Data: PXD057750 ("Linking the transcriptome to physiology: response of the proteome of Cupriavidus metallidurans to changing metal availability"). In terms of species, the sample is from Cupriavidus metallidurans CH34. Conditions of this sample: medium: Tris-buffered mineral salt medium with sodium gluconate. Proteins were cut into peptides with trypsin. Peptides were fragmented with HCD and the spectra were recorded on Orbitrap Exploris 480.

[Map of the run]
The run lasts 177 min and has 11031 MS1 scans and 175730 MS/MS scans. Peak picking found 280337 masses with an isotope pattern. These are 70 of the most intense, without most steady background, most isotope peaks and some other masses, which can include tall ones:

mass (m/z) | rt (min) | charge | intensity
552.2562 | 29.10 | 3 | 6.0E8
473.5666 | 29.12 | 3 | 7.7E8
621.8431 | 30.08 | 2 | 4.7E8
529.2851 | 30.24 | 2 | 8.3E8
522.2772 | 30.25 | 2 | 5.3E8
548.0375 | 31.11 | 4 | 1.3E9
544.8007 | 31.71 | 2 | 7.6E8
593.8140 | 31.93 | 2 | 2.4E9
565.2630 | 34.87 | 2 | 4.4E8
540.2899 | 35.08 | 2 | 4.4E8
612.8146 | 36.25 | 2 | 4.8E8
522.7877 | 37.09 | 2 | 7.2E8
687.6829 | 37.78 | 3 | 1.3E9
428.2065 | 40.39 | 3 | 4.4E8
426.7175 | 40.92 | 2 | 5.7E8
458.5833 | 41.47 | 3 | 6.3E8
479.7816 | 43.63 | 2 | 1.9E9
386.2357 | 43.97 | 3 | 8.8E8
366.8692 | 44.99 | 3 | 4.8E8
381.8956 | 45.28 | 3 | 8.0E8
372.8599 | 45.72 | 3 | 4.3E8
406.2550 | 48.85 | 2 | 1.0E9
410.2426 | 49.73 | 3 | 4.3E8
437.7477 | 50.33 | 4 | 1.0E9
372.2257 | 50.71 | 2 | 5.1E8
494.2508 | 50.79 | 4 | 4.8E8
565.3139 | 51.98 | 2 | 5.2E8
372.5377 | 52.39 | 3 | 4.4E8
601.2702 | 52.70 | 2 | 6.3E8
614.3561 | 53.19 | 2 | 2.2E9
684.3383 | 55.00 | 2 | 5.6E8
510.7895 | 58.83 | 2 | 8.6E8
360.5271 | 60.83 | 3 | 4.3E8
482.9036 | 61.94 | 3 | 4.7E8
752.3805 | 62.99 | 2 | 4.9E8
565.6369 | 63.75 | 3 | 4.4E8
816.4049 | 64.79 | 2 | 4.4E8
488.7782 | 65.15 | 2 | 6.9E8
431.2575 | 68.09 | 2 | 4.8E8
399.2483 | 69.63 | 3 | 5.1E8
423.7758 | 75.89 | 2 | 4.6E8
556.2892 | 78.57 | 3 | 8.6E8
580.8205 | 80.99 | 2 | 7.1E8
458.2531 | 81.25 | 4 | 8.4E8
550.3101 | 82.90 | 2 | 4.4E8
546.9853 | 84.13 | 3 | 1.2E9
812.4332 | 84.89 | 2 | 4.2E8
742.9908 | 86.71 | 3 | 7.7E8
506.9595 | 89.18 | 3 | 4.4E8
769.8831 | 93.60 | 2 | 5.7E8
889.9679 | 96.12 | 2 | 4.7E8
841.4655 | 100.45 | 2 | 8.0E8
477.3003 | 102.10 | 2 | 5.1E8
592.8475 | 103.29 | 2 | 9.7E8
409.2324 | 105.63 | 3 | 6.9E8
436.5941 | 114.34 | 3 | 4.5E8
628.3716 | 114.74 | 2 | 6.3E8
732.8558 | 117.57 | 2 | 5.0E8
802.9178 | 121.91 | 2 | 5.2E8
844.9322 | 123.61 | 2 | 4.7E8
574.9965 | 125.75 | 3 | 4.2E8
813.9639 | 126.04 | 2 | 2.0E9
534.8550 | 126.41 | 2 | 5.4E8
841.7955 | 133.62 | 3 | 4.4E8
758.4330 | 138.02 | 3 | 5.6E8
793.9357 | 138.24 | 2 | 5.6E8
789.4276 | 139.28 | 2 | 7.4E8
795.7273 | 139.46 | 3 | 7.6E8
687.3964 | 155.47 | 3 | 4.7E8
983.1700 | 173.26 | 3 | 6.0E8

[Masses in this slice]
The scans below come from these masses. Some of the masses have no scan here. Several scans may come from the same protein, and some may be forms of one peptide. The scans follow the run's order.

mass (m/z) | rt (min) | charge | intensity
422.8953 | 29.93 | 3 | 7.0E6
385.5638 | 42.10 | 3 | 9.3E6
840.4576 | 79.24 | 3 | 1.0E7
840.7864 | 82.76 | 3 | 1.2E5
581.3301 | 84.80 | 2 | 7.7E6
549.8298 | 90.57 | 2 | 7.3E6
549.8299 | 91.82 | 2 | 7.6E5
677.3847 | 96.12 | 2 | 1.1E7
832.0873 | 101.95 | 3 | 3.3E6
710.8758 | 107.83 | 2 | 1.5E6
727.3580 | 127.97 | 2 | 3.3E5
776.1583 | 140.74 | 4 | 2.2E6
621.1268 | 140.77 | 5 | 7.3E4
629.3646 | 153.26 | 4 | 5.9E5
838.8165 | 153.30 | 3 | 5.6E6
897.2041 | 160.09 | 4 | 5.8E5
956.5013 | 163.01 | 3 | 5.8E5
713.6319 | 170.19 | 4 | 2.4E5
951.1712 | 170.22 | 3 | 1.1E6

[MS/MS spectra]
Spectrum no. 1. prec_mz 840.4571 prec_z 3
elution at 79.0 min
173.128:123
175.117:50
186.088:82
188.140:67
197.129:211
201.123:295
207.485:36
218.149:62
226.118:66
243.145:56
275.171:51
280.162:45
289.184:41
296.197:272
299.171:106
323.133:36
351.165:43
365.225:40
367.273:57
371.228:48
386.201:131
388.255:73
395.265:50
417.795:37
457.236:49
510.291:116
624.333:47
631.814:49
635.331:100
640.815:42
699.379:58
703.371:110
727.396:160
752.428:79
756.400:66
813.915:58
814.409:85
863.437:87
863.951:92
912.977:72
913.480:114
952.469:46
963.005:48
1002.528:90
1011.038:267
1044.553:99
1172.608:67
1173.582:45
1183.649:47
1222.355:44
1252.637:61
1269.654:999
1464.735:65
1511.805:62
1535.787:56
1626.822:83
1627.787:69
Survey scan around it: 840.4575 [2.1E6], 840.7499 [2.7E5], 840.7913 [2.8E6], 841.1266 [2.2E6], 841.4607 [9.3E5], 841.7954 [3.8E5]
Suggested sequence: ISLGQPVVVDNKPGAGGNIGAETVAR
Match probability: 99%
Alternatives: none in contention
Explained peaks:
m/z 175.117: y(1)
m/z 703.371: y(7)
m/z 1044.553: y(11)
m/z 1172.608: y(13)
m/z 1269.654: y(14)
m/z 635.331: y(14)^2
m/z 699.379: y(15)^2
m/z 1511.805: y(16)
m/z 756.400: y(16)^2
m/z 1626.822: y(17)
m/z 813.915: y(17)^2
m/z 863.437: y(18)^2
m/z 912.977: y(19)^2
m/z 1011.038: y(21)^2
m/z 201.123: b(2)
m/z 371.228: b(4)
m/z 913.480: y(9)-NH3
m/z 457.236: y(9)-NH3^2
m/z 1252.637: y(14)-NH3
m/z 1002.528: y(21)-NH3^2
m/z 296.197: b(3)-H2O
m/z 173.128: a(2)
m/z 186.088: internal-GQ
m/z 197.129: internal-PV
m/z 226.118: internal-QP
m/z 243.145: internal-NK
m/z 299.171: internal-LGQ
m/z 386.201: internal-SLGQ
m/z 395.265: internal-PVVV
m/z 510.291: internal-PVVVD
m/z 624.333: internal-PVVVDN

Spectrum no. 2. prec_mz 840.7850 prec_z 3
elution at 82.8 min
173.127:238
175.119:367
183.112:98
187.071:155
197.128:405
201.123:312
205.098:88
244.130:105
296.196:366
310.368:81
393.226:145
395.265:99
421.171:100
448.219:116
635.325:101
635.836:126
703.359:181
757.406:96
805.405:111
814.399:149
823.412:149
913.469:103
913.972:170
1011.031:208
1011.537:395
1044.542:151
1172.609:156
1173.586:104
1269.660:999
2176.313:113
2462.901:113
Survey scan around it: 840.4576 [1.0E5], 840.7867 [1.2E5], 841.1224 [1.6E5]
Relative to scan 1, the neutral mass is about 0.98 Da heavier. The peaks in common include scan 1's b(2), y(1), y(7), y(11), y(13), y(14) and y(14)^2. Moved by the same mass, divided by the ion's charge: that scan's y(17)^2 to 814.399, y(19)^2 to 913.469, y(21)^2 to 1011.537.
Suggested sequence: ISLGQPVVVDN[+0.9840]KPGAGGNIGAETVAR
Match probability: 85%
Alternatives: none in contention
Explained peaks:
m/z 175.119: y(1)
m/z 703.359: y(7)
m/z 1044.542: y(11)
m/z 1172.609: y(13)
m/z 1269.660: y(14)
m/z 635.325: y(14)^2
m/z 814.399: y(17)^2
m/z 913.469: y(19)^2
m/z 1011.537: y(21)^2
m/z 201.123: b(2)
m/z 805.405: y(17)-H2O^2
m/z 183.112: b(2)-H2O
m/z 296.196: b(3)-H2O
m/z 173.127: a(2)
m/z 197.128: internal-PV
m/z 244.130: internal-N[+0.9840]K
m/z 395.265: internal-PVVV
m/z 913.972: y(19)^2 M+1

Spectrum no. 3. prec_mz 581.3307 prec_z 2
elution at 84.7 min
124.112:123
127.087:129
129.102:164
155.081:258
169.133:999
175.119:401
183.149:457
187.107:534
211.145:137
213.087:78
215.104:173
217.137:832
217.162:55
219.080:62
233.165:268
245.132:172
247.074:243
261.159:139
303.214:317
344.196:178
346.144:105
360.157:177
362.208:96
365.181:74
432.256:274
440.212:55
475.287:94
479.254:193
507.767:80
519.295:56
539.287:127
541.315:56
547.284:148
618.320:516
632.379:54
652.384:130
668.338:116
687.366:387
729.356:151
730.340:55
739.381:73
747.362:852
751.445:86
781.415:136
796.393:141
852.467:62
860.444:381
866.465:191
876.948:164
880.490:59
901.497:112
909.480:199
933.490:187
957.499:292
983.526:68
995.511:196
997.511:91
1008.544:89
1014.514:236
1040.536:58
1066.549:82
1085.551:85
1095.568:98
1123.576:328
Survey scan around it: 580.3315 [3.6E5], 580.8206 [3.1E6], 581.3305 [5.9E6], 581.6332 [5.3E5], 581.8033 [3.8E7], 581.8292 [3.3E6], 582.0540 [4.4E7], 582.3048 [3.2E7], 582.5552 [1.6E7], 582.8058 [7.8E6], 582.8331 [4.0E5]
Suggested sequence: IFTLPDVQTK
Match probability: 90%
Alternatives: none in contention
Explained peaks:
m/z 901.497: y(8)
m/z 261.159: b(2)
m/z 362.208: b(3)
m/z 475.287: b(4)
m/z 687.366: b(6)
m/z 129.102: y(1)-H2O
m/z 344.196: b(3)-H2O
m/z 233.165: a(2)
Another precursor seems to contribute: IMDVLGRPIDEAGPIEADEKR (4+), giving y(1) 175.119, b(2) 245.132, y(2) 303.214, b(3) 360.157, y(3) 432.256, y(4) 547.284, y(5) 618.320, y(6) 747.362, y(7) 860.444, y(8) 957.499, y(9) 1014.514, y(10) 1085.551

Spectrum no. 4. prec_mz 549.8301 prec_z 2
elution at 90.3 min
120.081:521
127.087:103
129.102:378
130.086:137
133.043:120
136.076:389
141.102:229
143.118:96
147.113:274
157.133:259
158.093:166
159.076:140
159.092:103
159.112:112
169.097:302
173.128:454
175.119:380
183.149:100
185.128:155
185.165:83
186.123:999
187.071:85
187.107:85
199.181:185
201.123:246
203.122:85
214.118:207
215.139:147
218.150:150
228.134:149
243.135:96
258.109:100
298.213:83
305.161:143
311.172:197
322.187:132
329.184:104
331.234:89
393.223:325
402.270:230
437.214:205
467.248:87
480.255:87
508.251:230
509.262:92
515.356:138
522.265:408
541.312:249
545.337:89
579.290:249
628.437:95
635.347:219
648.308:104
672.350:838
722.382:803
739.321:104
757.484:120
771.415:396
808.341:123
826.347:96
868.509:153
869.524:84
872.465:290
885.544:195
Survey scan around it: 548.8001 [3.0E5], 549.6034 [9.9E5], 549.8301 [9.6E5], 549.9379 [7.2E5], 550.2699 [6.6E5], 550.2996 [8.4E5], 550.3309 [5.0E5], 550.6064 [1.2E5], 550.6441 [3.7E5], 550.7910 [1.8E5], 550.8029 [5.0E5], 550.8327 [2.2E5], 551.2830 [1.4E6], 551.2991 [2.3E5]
Suggested sequence: NVQELIALAK
Match probability: 99%
Alternatives: none in contention
Explained peaks:
m/z 147.113: y(1)
m/z 218.150: y(2)
m/z 331.234: y(3)
m/z 402.270: y(4)
m/z 515.356: y(5)
m/z 628.437: y(6)
m/z 757.484: y(7)
m/z 885.544: y(8)
m/z 214.118: b(2)
m/z 129.102: y(1)-H2O
m/z 130.086: y(1)-NH3
m/z 201.123: y(2)-NH3
m/z 868.509: y(8)-NH3
m/z 186.123: a(2)
m/z 541.312: p-NH3^2
m/z 298.213: internal-LIA
Another precursor seems to contribute: DALHAAC[+57.0215]SVSLEAFR (3+), giving y(1) 175.119, b(2) 187.071, y(2) 322.187, y(3) 393.223, b(4) 437.214, b(5) 508.251, y(4) 522.265, b(6) 579.290, y(5) 635.347, y(6) 722.382, b(7) 739.321, b(8) 826.347

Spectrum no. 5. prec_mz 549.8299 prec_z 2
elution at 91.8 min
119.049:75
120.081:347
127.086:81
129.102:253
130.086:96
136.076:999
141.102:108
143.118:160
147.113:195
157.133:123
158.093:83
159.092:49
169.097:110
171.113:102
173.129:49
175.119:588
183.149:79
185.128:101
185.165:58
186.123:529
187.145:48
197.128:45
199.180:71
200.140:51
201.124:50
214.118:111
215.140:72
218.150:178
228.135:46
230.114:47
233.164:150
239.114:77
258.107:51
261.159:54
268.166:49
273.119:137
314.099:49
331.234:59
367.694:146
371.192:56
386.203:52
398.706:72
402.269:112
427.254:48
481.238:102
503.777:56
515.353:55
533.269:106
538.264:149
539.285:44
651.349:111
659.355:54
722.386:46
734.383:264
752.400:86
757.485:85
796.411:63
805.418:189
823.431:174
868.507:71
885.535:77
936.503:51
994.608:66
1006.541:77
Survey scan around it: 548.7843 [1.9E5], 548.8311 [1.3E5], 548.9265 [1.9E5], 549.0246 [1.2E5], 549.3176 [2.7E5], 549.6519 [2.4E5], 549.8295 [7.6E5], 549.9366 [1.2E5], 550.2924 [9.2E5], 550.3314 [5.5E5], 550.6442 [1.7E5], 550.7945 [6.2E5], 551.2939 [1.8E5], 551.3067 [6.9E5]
Same precursor as scan 4, but 2 min later. Recurring here: scan 4's b(2), y(1), y(2), y(3), y(4), y(5), y(7) and y(8).
Suggested sequence: NVQELIALAK
Match probability: 99%
Alternatives: none in contention
Explained peaks:
m/z 147.113: y(1)
m/z 218.150: y(2)
m/z 331.234: y(3)
m/z 402.269: y(4)
m/z 515.353: y(5)
m/z 757.485: y(7)
m/z 885.535: y(8)
m/z 214.118: b(2)
m/z 129.102: y(1)-H2O
m/z 130.086: y(1)-NH3
m/z 200.140: y(2)-H2O
m/z 201.124: y(2)-NH3
m/z 868.507: y(8)-NH3
m/z 186.123: a(2)
m/z 371.192: internal-QEL
m/z 427.254: internal-ELIA

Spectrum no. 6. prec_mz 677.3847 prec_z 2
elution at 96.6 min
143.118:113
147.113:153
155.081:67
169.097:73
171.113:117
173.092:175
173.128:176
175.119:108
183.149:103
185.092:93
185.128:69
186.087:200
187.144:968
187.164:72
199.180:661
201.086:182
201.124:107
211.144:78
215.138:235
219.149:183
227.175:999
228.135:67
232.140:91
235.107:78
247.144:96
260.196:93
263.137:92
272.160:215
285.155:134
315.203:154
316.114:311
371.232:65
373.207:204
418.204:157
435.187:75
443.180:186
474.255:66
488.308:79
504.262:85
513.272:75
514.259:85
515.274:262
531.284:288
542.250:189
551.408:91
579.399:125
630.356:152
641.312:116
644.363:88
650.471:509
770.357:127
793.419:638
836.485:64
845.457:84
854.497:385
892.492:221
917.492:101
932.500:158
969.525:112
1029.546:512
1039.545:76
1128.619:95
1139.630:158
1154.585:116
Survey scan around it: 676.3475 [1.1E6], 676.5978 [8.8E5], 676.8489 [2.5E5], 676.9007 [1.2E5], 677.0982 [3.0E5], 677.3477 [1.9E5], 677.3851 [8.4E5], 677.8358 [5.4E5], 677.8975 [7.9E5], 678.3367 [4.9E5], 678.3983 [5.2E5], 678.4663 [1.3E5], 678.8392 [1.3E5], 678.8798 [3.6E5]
Suggested sequence: TLGLDPILGTPEK
Match probability: 99%
Alternatives: none in contention
Explained peaks:
m/z 147.113: y(1)
m/z 373.207: y(3)
m/z 474.255: y(4)
m/z 531.284: y(5)
m/z 644.363: y(6)
m/z 854.497: y(8)
m/z 969.525: y(9)
m/z 1139.630: y(11)
m/z 215.138: b(2)
m/z 272.160: b(3)
m/z 513.272: y(5)-H2O
m/z 836.485: y(8)-H2O
m/z 187.144: a(2)
Another precursor seems to contribute: AEDFVYVLGEGR (2+), giving y(1) 175.119, b(2) 201.086, y(2) 232.140, b(3) 316.114, y(4) 418.204, y(6) 630.356, y(7) 793.419, y(8) 892.492, y(10) 1154.585

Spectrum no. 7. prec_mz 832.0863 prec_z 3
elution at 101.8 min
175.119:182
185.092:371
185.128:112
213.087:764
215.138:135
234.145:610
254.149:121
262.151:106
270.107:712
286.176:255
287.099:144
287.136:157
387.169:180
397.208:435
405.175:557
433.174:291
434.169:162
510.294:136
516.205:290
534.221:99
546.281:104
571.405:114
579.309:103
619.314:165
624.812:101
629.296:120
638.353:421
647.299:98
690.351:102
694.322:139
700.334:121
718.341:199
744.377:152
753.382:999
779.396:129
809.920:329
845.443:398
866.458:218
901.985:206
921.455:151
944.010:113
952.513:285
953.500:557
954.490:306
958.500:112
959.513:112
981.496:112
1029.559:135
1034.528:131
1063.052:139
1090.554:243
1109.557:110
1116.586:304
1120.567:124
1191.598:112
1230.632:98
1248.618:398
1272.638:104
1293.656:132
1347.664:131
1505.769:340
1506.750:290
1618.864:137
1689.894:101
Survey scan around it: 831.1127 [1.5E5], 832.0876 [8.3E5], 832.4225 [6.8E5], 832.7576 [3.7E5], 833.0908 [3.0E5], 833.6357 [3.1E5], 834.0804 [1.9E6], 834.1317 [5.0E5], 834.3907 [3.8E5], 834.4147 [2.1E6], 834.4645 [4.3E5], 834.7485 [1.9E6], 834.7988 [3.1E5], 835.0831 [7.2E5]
Suggested sequence: SAPDGYTLALGTVGTHSIN[+0.9840]GALYSK
Match probability: 98%
Alternatives: none in contention
Explained peaks:
m/z 234.145: y(2)
m/z 397.208: y(3)
m/z 510.294: y(4)
m/z 638.353: y(6)
m/z 753.382: y(7)
m/z 866.458: y(8)
m/z 953.500: y(9)
m/z 1090.554: y(10)
m/z 1191.598: y(11)
m/z 1248.618: y(12)
m/z 624.812: y(12)^2
m/z 1347.664: y(13)
m/z 1505.769: y(15)
m/z 1618.864: y(16)
m/z 809.920: y(16)^2
m/z 1689.894: y(17)
m/z 845.443: y(17)^2
m/z 901.985: y(18)^2
m/z 952.513: y(19)^2
m/z 779.396: y(23)^3
m/z 1230.632: y(12)-H2O
m/z 744.377: y(15)-H2O^2
m/z 944.010: y(19)-NH3^2
m/z 185.092: internal-PD-CO
m/z 185.128: internal-LA
m/z 213.087: internal-PD
m/z 215.138: internal-TL
m/z 270.107: internal-PDG
m/z 286.176: internal-TLA
m/z 433.174: internal-PDGY
m/z 534.221: internal-PDGYT
m/z 647.299: internal-PDGYTL

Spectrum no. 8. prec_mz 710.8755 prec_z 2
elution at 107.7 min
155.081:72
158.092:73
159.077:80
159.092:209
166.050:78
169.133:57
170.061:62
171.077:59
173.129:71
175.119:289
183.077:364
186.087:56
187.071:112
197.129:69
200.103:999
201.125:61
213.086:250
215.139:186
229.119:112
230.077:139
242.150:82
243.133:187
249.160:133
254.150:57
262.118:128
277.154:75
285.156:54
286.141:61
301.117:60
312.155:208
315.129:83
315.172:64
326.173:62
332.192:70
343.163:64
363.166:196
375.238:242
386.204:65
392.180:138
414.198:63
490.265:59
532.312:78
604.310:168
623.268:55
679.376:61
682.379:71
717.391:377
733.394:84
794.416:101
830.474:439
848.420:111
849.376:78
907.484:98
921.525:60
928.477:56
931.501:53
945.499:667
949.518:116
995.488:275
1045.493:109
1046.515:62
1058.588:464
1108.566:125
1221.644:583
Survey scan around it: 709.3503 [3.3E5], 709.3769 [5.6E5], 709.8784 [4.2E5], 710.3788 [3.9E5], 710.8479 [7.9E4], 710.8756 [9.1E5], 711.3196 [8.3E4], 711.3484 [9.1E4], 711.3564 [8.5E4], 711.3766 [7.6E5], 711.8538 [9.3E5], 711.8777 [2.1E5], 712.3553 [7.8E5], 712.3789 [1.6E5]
Suggested sequence: AQYLDILNDSLR
Match probability: 99%
Alternatives: none in contention
Explained peaks:
m/z 175.119: y(1)
m/z 375.238: y(3)
m/z 490.265: y(4)
m/z 604.310: y(5)
m/z 717.391: y(6)
m/z 830.474: y(7)
m/z 945.499: y(8)
m/z 1058.588: y(9)
m/z 1221.644: y(10)
m/z 200.103: b(2)
m/z 363.166: b(3)
m/z 931.501: b(8)
m/z 1046.515: b(9)
m/z 158.092: y(1)-NH3
m/z 928.477: y(8)-NH3
m/z 183.077: b(2)-NH3
m/z 173.129: internal-SL-CO
m/z 201.125: internal-SL
m/z 229.119: internal-LD
m/z 230.077: internal-ND
m/z 249.160: internal-YL-CO
m/z 277.154: internal-YL
m/z 343.163: internal-LND
m/z 392.180: internal-YLD

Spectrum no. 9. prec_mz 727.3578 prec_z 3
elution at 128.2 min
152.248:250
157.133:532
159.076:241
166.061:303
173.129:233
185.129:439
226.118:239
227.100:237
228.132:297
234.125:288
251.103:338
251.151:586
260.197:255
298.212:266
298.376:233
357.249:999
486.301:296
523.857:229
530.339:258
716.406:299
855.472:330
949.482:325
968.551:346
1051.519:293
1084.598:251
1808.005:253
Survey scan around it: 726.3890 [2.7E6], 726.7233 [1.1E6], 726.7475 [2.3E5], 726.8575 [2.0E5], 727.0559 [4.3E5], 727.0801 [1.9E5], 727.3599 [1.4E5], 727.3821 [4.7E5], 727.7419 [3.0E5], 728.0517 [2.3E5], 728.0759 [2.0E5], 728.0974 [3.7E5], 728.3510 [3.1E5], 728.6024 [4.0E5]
Suggested sequence: unknown

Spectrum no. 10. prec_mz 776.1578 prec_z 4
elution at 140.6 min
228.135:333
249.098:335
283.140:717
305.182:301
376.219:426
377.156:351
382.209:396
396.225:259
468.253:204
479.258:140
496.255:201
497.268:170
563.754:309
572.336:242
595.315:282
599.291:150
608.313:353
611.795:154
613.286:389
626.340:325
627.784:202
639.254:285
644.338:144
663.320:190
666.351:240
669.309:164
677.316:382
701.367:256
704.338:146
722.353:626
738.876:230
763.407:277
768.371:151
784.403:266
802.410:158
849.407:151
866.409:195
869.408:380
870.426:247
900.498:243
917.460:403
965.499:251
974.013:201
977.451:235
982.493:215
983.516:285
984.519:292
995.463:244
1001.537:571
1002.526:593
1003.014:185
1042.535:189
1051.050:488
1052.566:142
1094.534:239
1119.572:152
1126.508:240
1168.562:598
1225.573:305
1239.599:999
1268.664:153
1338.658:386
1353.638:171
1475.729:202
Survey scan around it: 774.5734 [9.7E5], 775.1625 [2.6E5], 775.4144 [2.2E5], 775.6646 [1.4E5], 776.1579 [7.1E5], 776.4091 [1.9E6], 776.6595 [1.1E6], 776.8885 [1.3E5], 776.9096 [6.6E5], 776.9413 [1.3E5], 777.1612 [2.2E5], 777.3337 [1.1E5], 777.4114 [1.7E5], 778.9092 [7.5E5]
Suggested sequence: AKPGQLTFGTPGIGTSLHVAGELFNTMAGTK
Match probability: 99%
Alternatives: none in contention
Explained peaks:
m/z 305.182: y(3)
m/z 376.219: y(4)
m/z 608.313: y(6)
m/z 722.353: y(7)
m/z 869.408: y(8)
m/z 982.493: y(9)
m/z 1168.562: y(11)
m/z 1239.599: y(12)
m/z 1338.658: y(13)
m/z 1475.729: y(14)
m/z 917.460: y(18)^2
m/z 974.013: y(19)^2
m/z 1002.526: y(20)^2
m/z 1051.050: y(21)^2
m/z 900.498: b(9)
m/z 1001.537: b(10)
m/z 704.338: y(7)-H2O
m/z 1094.534: y(10)-NH3
m/z 611.795: y(12)-NH3^2
m/z 965.499: y(19)-NH3^2
m/z 1042.535: y(21)-NH3^2
m/z 983.516: b(10)-H2O
m/z 984.519: b(10)-NH3
m/z 626.340: b(13)-NH3^2
m/z 228.135: internal-GIG
m/z 283.140: internal-PGQ
m/z 396.225: internal-PGQL
m/z 497.268: internal-PGQLT
m/z 644.338: internal-PGQLTF

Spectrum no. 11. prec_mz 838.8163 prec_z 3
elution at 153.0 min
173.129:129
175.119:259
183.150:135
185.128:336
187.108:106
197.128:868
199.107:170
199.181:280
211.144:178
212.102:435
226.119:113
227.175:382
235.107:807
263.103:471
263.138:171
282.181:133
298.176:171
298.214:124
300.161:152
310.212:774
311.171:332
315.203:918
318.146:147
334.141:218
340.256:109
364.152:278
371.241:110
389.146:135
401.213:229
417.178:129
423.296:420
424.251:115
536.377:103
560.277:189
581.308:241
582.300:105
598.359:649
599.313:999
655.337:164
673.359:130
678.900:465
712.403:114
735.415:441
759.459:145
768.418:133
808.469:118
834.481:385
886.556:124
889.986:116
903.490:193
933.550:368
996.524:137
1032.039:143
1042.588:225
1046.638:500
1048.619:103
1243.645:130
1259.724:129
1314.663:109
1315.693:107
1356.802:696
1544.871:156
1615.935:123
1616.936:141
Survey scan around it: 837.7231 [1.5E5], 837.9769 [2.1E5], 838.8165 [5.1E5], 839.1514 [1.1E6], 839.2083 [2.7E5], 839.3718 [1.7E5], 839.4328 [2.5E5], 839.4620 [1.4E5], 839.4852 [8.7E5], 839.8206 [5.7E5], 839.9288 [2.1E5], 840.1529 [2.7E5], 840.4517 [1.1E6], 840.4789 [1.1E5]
Suggested sequence: DFTPVILLASTPNVLVVHPSVPAK
Match probability: 99%
Alternatives: none in contention
Explained peaks:
m/z 315.203: y(3)
m/z 598.359: y(6)
m/z 735.415: y(7)
m/z 834.481: y(8)
m/z 933.550: y(9)
m/z 1046.638: y(10)
m/z 1259.724: y(12)
m/z 1356.802: y(13)
m/z 678.900: y(13)^2
m/z 1544.871: y(15)
m/z 1615.935: y(16)
m/z 808.469: y(16)^2
m/z 263.103: b(2)
m/z 364.152: b(3)
m/z 560.277: b(5)
m/z 673.359: b(6)
m/z 298.176: y(3)-NH3
m/z 655.337: b(6)-H2O
m/z 768.418: b(7)-H2O
m/z 1042.588: b(20)-NH3^2
m/z 235.107: a(2)
m/z 185.128: internal-LA
m/z 187.108: internal-SV
m/z 197.128: internal-PV
m/z 199.107: internal-TP
m/z 199.181: internal-IL-CO
m/z 212.102: internal-PN
m/z 227.175: internal-IL
m/z 298.214: internal-LLA
m/z 310.212: internal-PVI
m/z 311.171: internal-PNV
m/z 423.296: internal-PVIL
m/z 1616.936: y(16) M+1

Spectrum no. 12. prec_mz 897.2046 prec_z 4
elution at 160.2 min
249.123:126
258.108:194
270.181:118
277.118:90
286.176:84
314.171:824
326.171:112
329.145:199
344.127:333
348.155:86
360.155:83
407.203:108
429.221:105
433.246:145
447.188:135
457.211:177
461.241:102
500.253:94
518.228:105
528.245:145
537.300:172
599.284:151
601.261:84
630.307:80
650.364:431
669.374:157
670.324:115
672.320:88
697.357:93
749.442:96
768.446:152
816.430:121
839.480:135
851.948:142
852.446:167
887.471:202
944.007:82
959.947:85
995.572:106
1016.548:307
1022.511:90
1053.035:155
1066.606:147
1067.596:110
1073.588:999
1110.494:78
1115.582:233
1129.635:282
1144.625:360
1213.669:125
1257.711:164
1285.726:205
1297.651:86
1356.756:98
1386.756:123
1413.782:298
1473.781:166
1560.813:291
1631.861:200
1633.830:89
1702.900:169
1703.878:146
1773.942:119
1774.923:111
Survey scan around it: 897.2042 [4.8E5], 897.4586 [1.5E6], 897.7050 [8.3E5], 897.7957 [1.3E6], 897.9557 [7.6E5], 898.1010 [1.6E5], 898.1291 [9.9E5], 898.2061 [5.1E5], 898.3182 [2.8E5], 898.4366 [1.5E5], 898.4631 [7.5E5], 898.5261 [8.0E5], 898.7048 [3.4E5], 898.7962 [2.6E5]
Suggested sequence: STSAPDIPTIAEQGLPGYEATSWFAVFVPAHTPK
Match probability: 60%
Alternatives: none in contention
Explained peaks:
m/z 650.364: y(6)
m/z 749.442: y(7)
m/z 995.572: y(9)
m/z 1066.606: y(10)
m/z 1213.669: y(11)
m/z 1053.035: y(19)^2
m/z 672.320: b(7)
m/z 258.108: b(3)-H2O
m/z 329.145: b(4)-H2O
m/z 1560.813: b(16)-H2O
Another precursor seems to contribute: LAEFPDMLAAASSELAPHAVAFYLR (3+), giving b(3) 314.171, b(4) 461.241, y(5) 669.374, y(6) 768.446, y(7) 839.480, y(9) 1073.588, y(10) 1144.625, y(11) 1257.711, y(12) 1386.756, y(13) 1473.781, y(15) 1631.861, y(16) 1702.900, y(17) 1773.942

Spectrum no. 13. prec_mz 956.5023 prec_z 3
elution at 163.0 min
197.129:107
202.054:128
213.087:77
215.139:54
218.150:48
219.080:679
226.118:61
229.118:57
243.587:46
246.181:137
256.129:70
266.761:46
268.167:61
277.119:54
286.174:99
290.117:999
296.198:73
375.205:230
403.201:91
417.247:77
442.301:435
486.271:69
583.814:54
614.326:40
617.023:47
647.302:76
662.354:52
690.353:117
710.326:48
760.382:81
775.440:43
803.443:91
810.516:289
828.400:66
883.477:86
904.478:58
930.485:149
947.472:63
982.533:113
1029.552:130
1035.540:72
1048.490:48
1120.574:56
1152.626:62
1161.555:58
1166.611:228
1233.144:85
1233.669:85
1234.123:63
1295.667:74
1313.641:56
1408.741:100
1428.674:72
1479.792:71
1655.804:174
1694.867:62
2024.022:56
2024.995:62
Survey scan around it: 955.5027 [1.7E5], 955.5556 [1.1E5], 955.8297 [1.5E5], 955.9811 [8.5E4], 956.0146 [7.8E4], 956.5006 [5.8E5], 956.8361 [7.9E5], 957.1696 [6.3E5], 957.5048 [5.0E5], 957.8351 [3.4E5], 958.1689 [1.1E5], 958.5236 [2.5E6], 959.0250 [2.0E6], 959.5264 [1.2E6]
Suggested sequence: AM[+15.9949]AIPDLLGGHITMMFDNLPSALPVVK
Match probability: 60%
Alternatives: none in contention
Explained peaks:
m/z 246.181: y(2)
m/z 442.301: y(4)
m/z 1233.144: y(23)^2
m/z 219.080: b(2)
m/z 290.117: b(3)
m/z 403.201: b(4)
m/z 226.118: b(3)-CH4SO
m/z 375.205: a(4)
m/z 197.129: internal-PV
m/z 213.087: internal-PD
m/z 215.139: internal-IT
m/z 229.118: internal-DL
m/z 256.129: internal-PSA
m/z 296.198: internal-PVV

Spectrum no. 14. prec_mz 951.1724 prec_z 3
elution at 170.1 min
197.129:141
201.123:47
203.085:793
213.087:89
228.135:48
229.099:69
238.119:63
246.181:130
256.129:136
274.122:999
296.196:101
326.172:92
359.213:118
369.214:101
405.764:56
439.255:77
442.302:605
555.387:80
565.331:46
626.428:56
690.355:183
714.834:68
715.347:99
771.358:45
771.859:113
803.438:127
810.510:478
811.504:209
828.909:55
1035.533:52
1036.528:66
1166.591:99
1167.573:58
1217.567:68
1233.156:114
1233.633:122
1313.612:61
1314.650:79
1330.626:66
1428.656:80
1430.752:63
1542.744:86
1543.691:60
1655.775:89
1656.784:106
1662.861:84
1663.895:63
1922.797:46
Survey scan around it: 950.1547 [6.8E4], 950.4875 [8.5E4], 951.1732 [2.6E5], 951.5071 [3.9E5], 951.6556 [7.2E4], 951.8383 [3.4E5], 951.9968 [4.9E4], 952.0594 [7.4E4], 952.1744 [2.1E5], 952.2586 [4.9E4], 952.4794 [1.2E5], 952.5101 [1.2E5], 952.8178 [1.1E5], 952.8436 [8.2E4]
Suggested sequence: AMAIPDLLGGHITMMFDNLPSALPVVK
Match probability: 90%
Alternatives: none in contention
Explained peaks:
m/z 246.181: y(2)
m/z 442.302: y(4)
m/z 555.387: y(5)
m/z 626.428: y(6)
m/z 810.510: y(8)
m/z 405.764: y(8)^2
m/z 1662.861: y(15)
m/z 1233.156: y(23)^2
m/z 203.085: b(2)
m/z 274.122: b(3)
m/z 197.129: internal-PV
m/z 213.087: internal-PD
m/z 228.135: internal-NL
m/z 238.119: internal-PSA-H2O
m/z 256.129: internal-PSA
m/z 296.196: internal-PVV
m/z 326.172: internal-IPD
m/z 369.214: internal-LPSA
m/z 439.255: internal-IPDL
m/z 565.331: internal-PSALPV

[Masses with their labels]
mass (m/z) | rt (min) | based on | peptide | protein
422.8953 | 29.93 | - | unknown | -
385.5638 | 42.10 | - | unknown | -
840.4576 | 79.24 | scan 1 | ISLGQPVVVDNKPGAGGNIGAETVAR | bug
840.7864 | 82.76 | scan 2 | ISLGQPVVVDN[+0.9840]KPGAGGNIGAETVAR | bug
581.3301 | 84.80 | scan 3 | IFTLPDVQTK | bug
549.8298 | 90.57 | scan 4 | NVQELIALAK | bug
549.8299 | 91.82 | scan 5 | NVQELIALAK | bug
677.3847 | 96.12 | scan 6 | TLGLDPILGTPEK | bug
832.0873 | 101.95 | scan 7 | SAPDGYTLALGTVGTHSIN[+0.9840]GALYSK | bug
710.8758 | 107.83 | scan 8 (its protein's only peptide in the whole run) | AQYLDILNDSLR | Uncharacterized protein (Q1LL56) (rests on one peptide)
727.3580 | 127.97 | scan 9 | unknown | -
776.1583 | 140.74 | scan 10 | AKPGQLTFGTPGIGTSLHVAGELFNTMAGTK | bug
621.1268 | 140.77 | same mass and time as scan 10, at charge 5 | AKPGQLTFGTPGIGTSLHVAGELFNTMAGTK | bug
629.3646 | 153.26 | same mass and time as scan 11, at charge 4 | DFTPVILLASTPNVLVVHPSVPAK | bug
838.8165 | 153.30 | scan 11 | DFTPVILLASTPNVLVVHPSVPAK | bug
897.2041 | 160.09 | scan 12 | STSAPDIPTIAEQGLPGYEATSWFAVFVPAHTPK (uncertain) | bug, if the peptide is right
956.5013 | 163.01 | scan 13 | AM[+15.9949]AIPDLLGGHITMMFDNLPSALPVVK (uncertain) | bug, if the peptide is right
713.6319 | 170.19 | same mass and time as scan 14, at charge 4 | AMAIPDLLGGHITMMFDNLPSALPVVK | bug
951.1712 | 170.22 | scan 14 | AMAIPDLLGGHITMMFDNLPSALPVVK | bug

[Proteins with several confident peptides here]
- Scans 1, 2, 3, 4, 5, 6, 7, 10, 11 and 14: 8 peptides of Extra-cytoplasmic solute receptor protein (bug, Q1LG75). These scans cover residues 61-111, 119-183, 193-219, 280-289 and 292-304 of its 328 residues. Scans 12 and 13 may belong here too.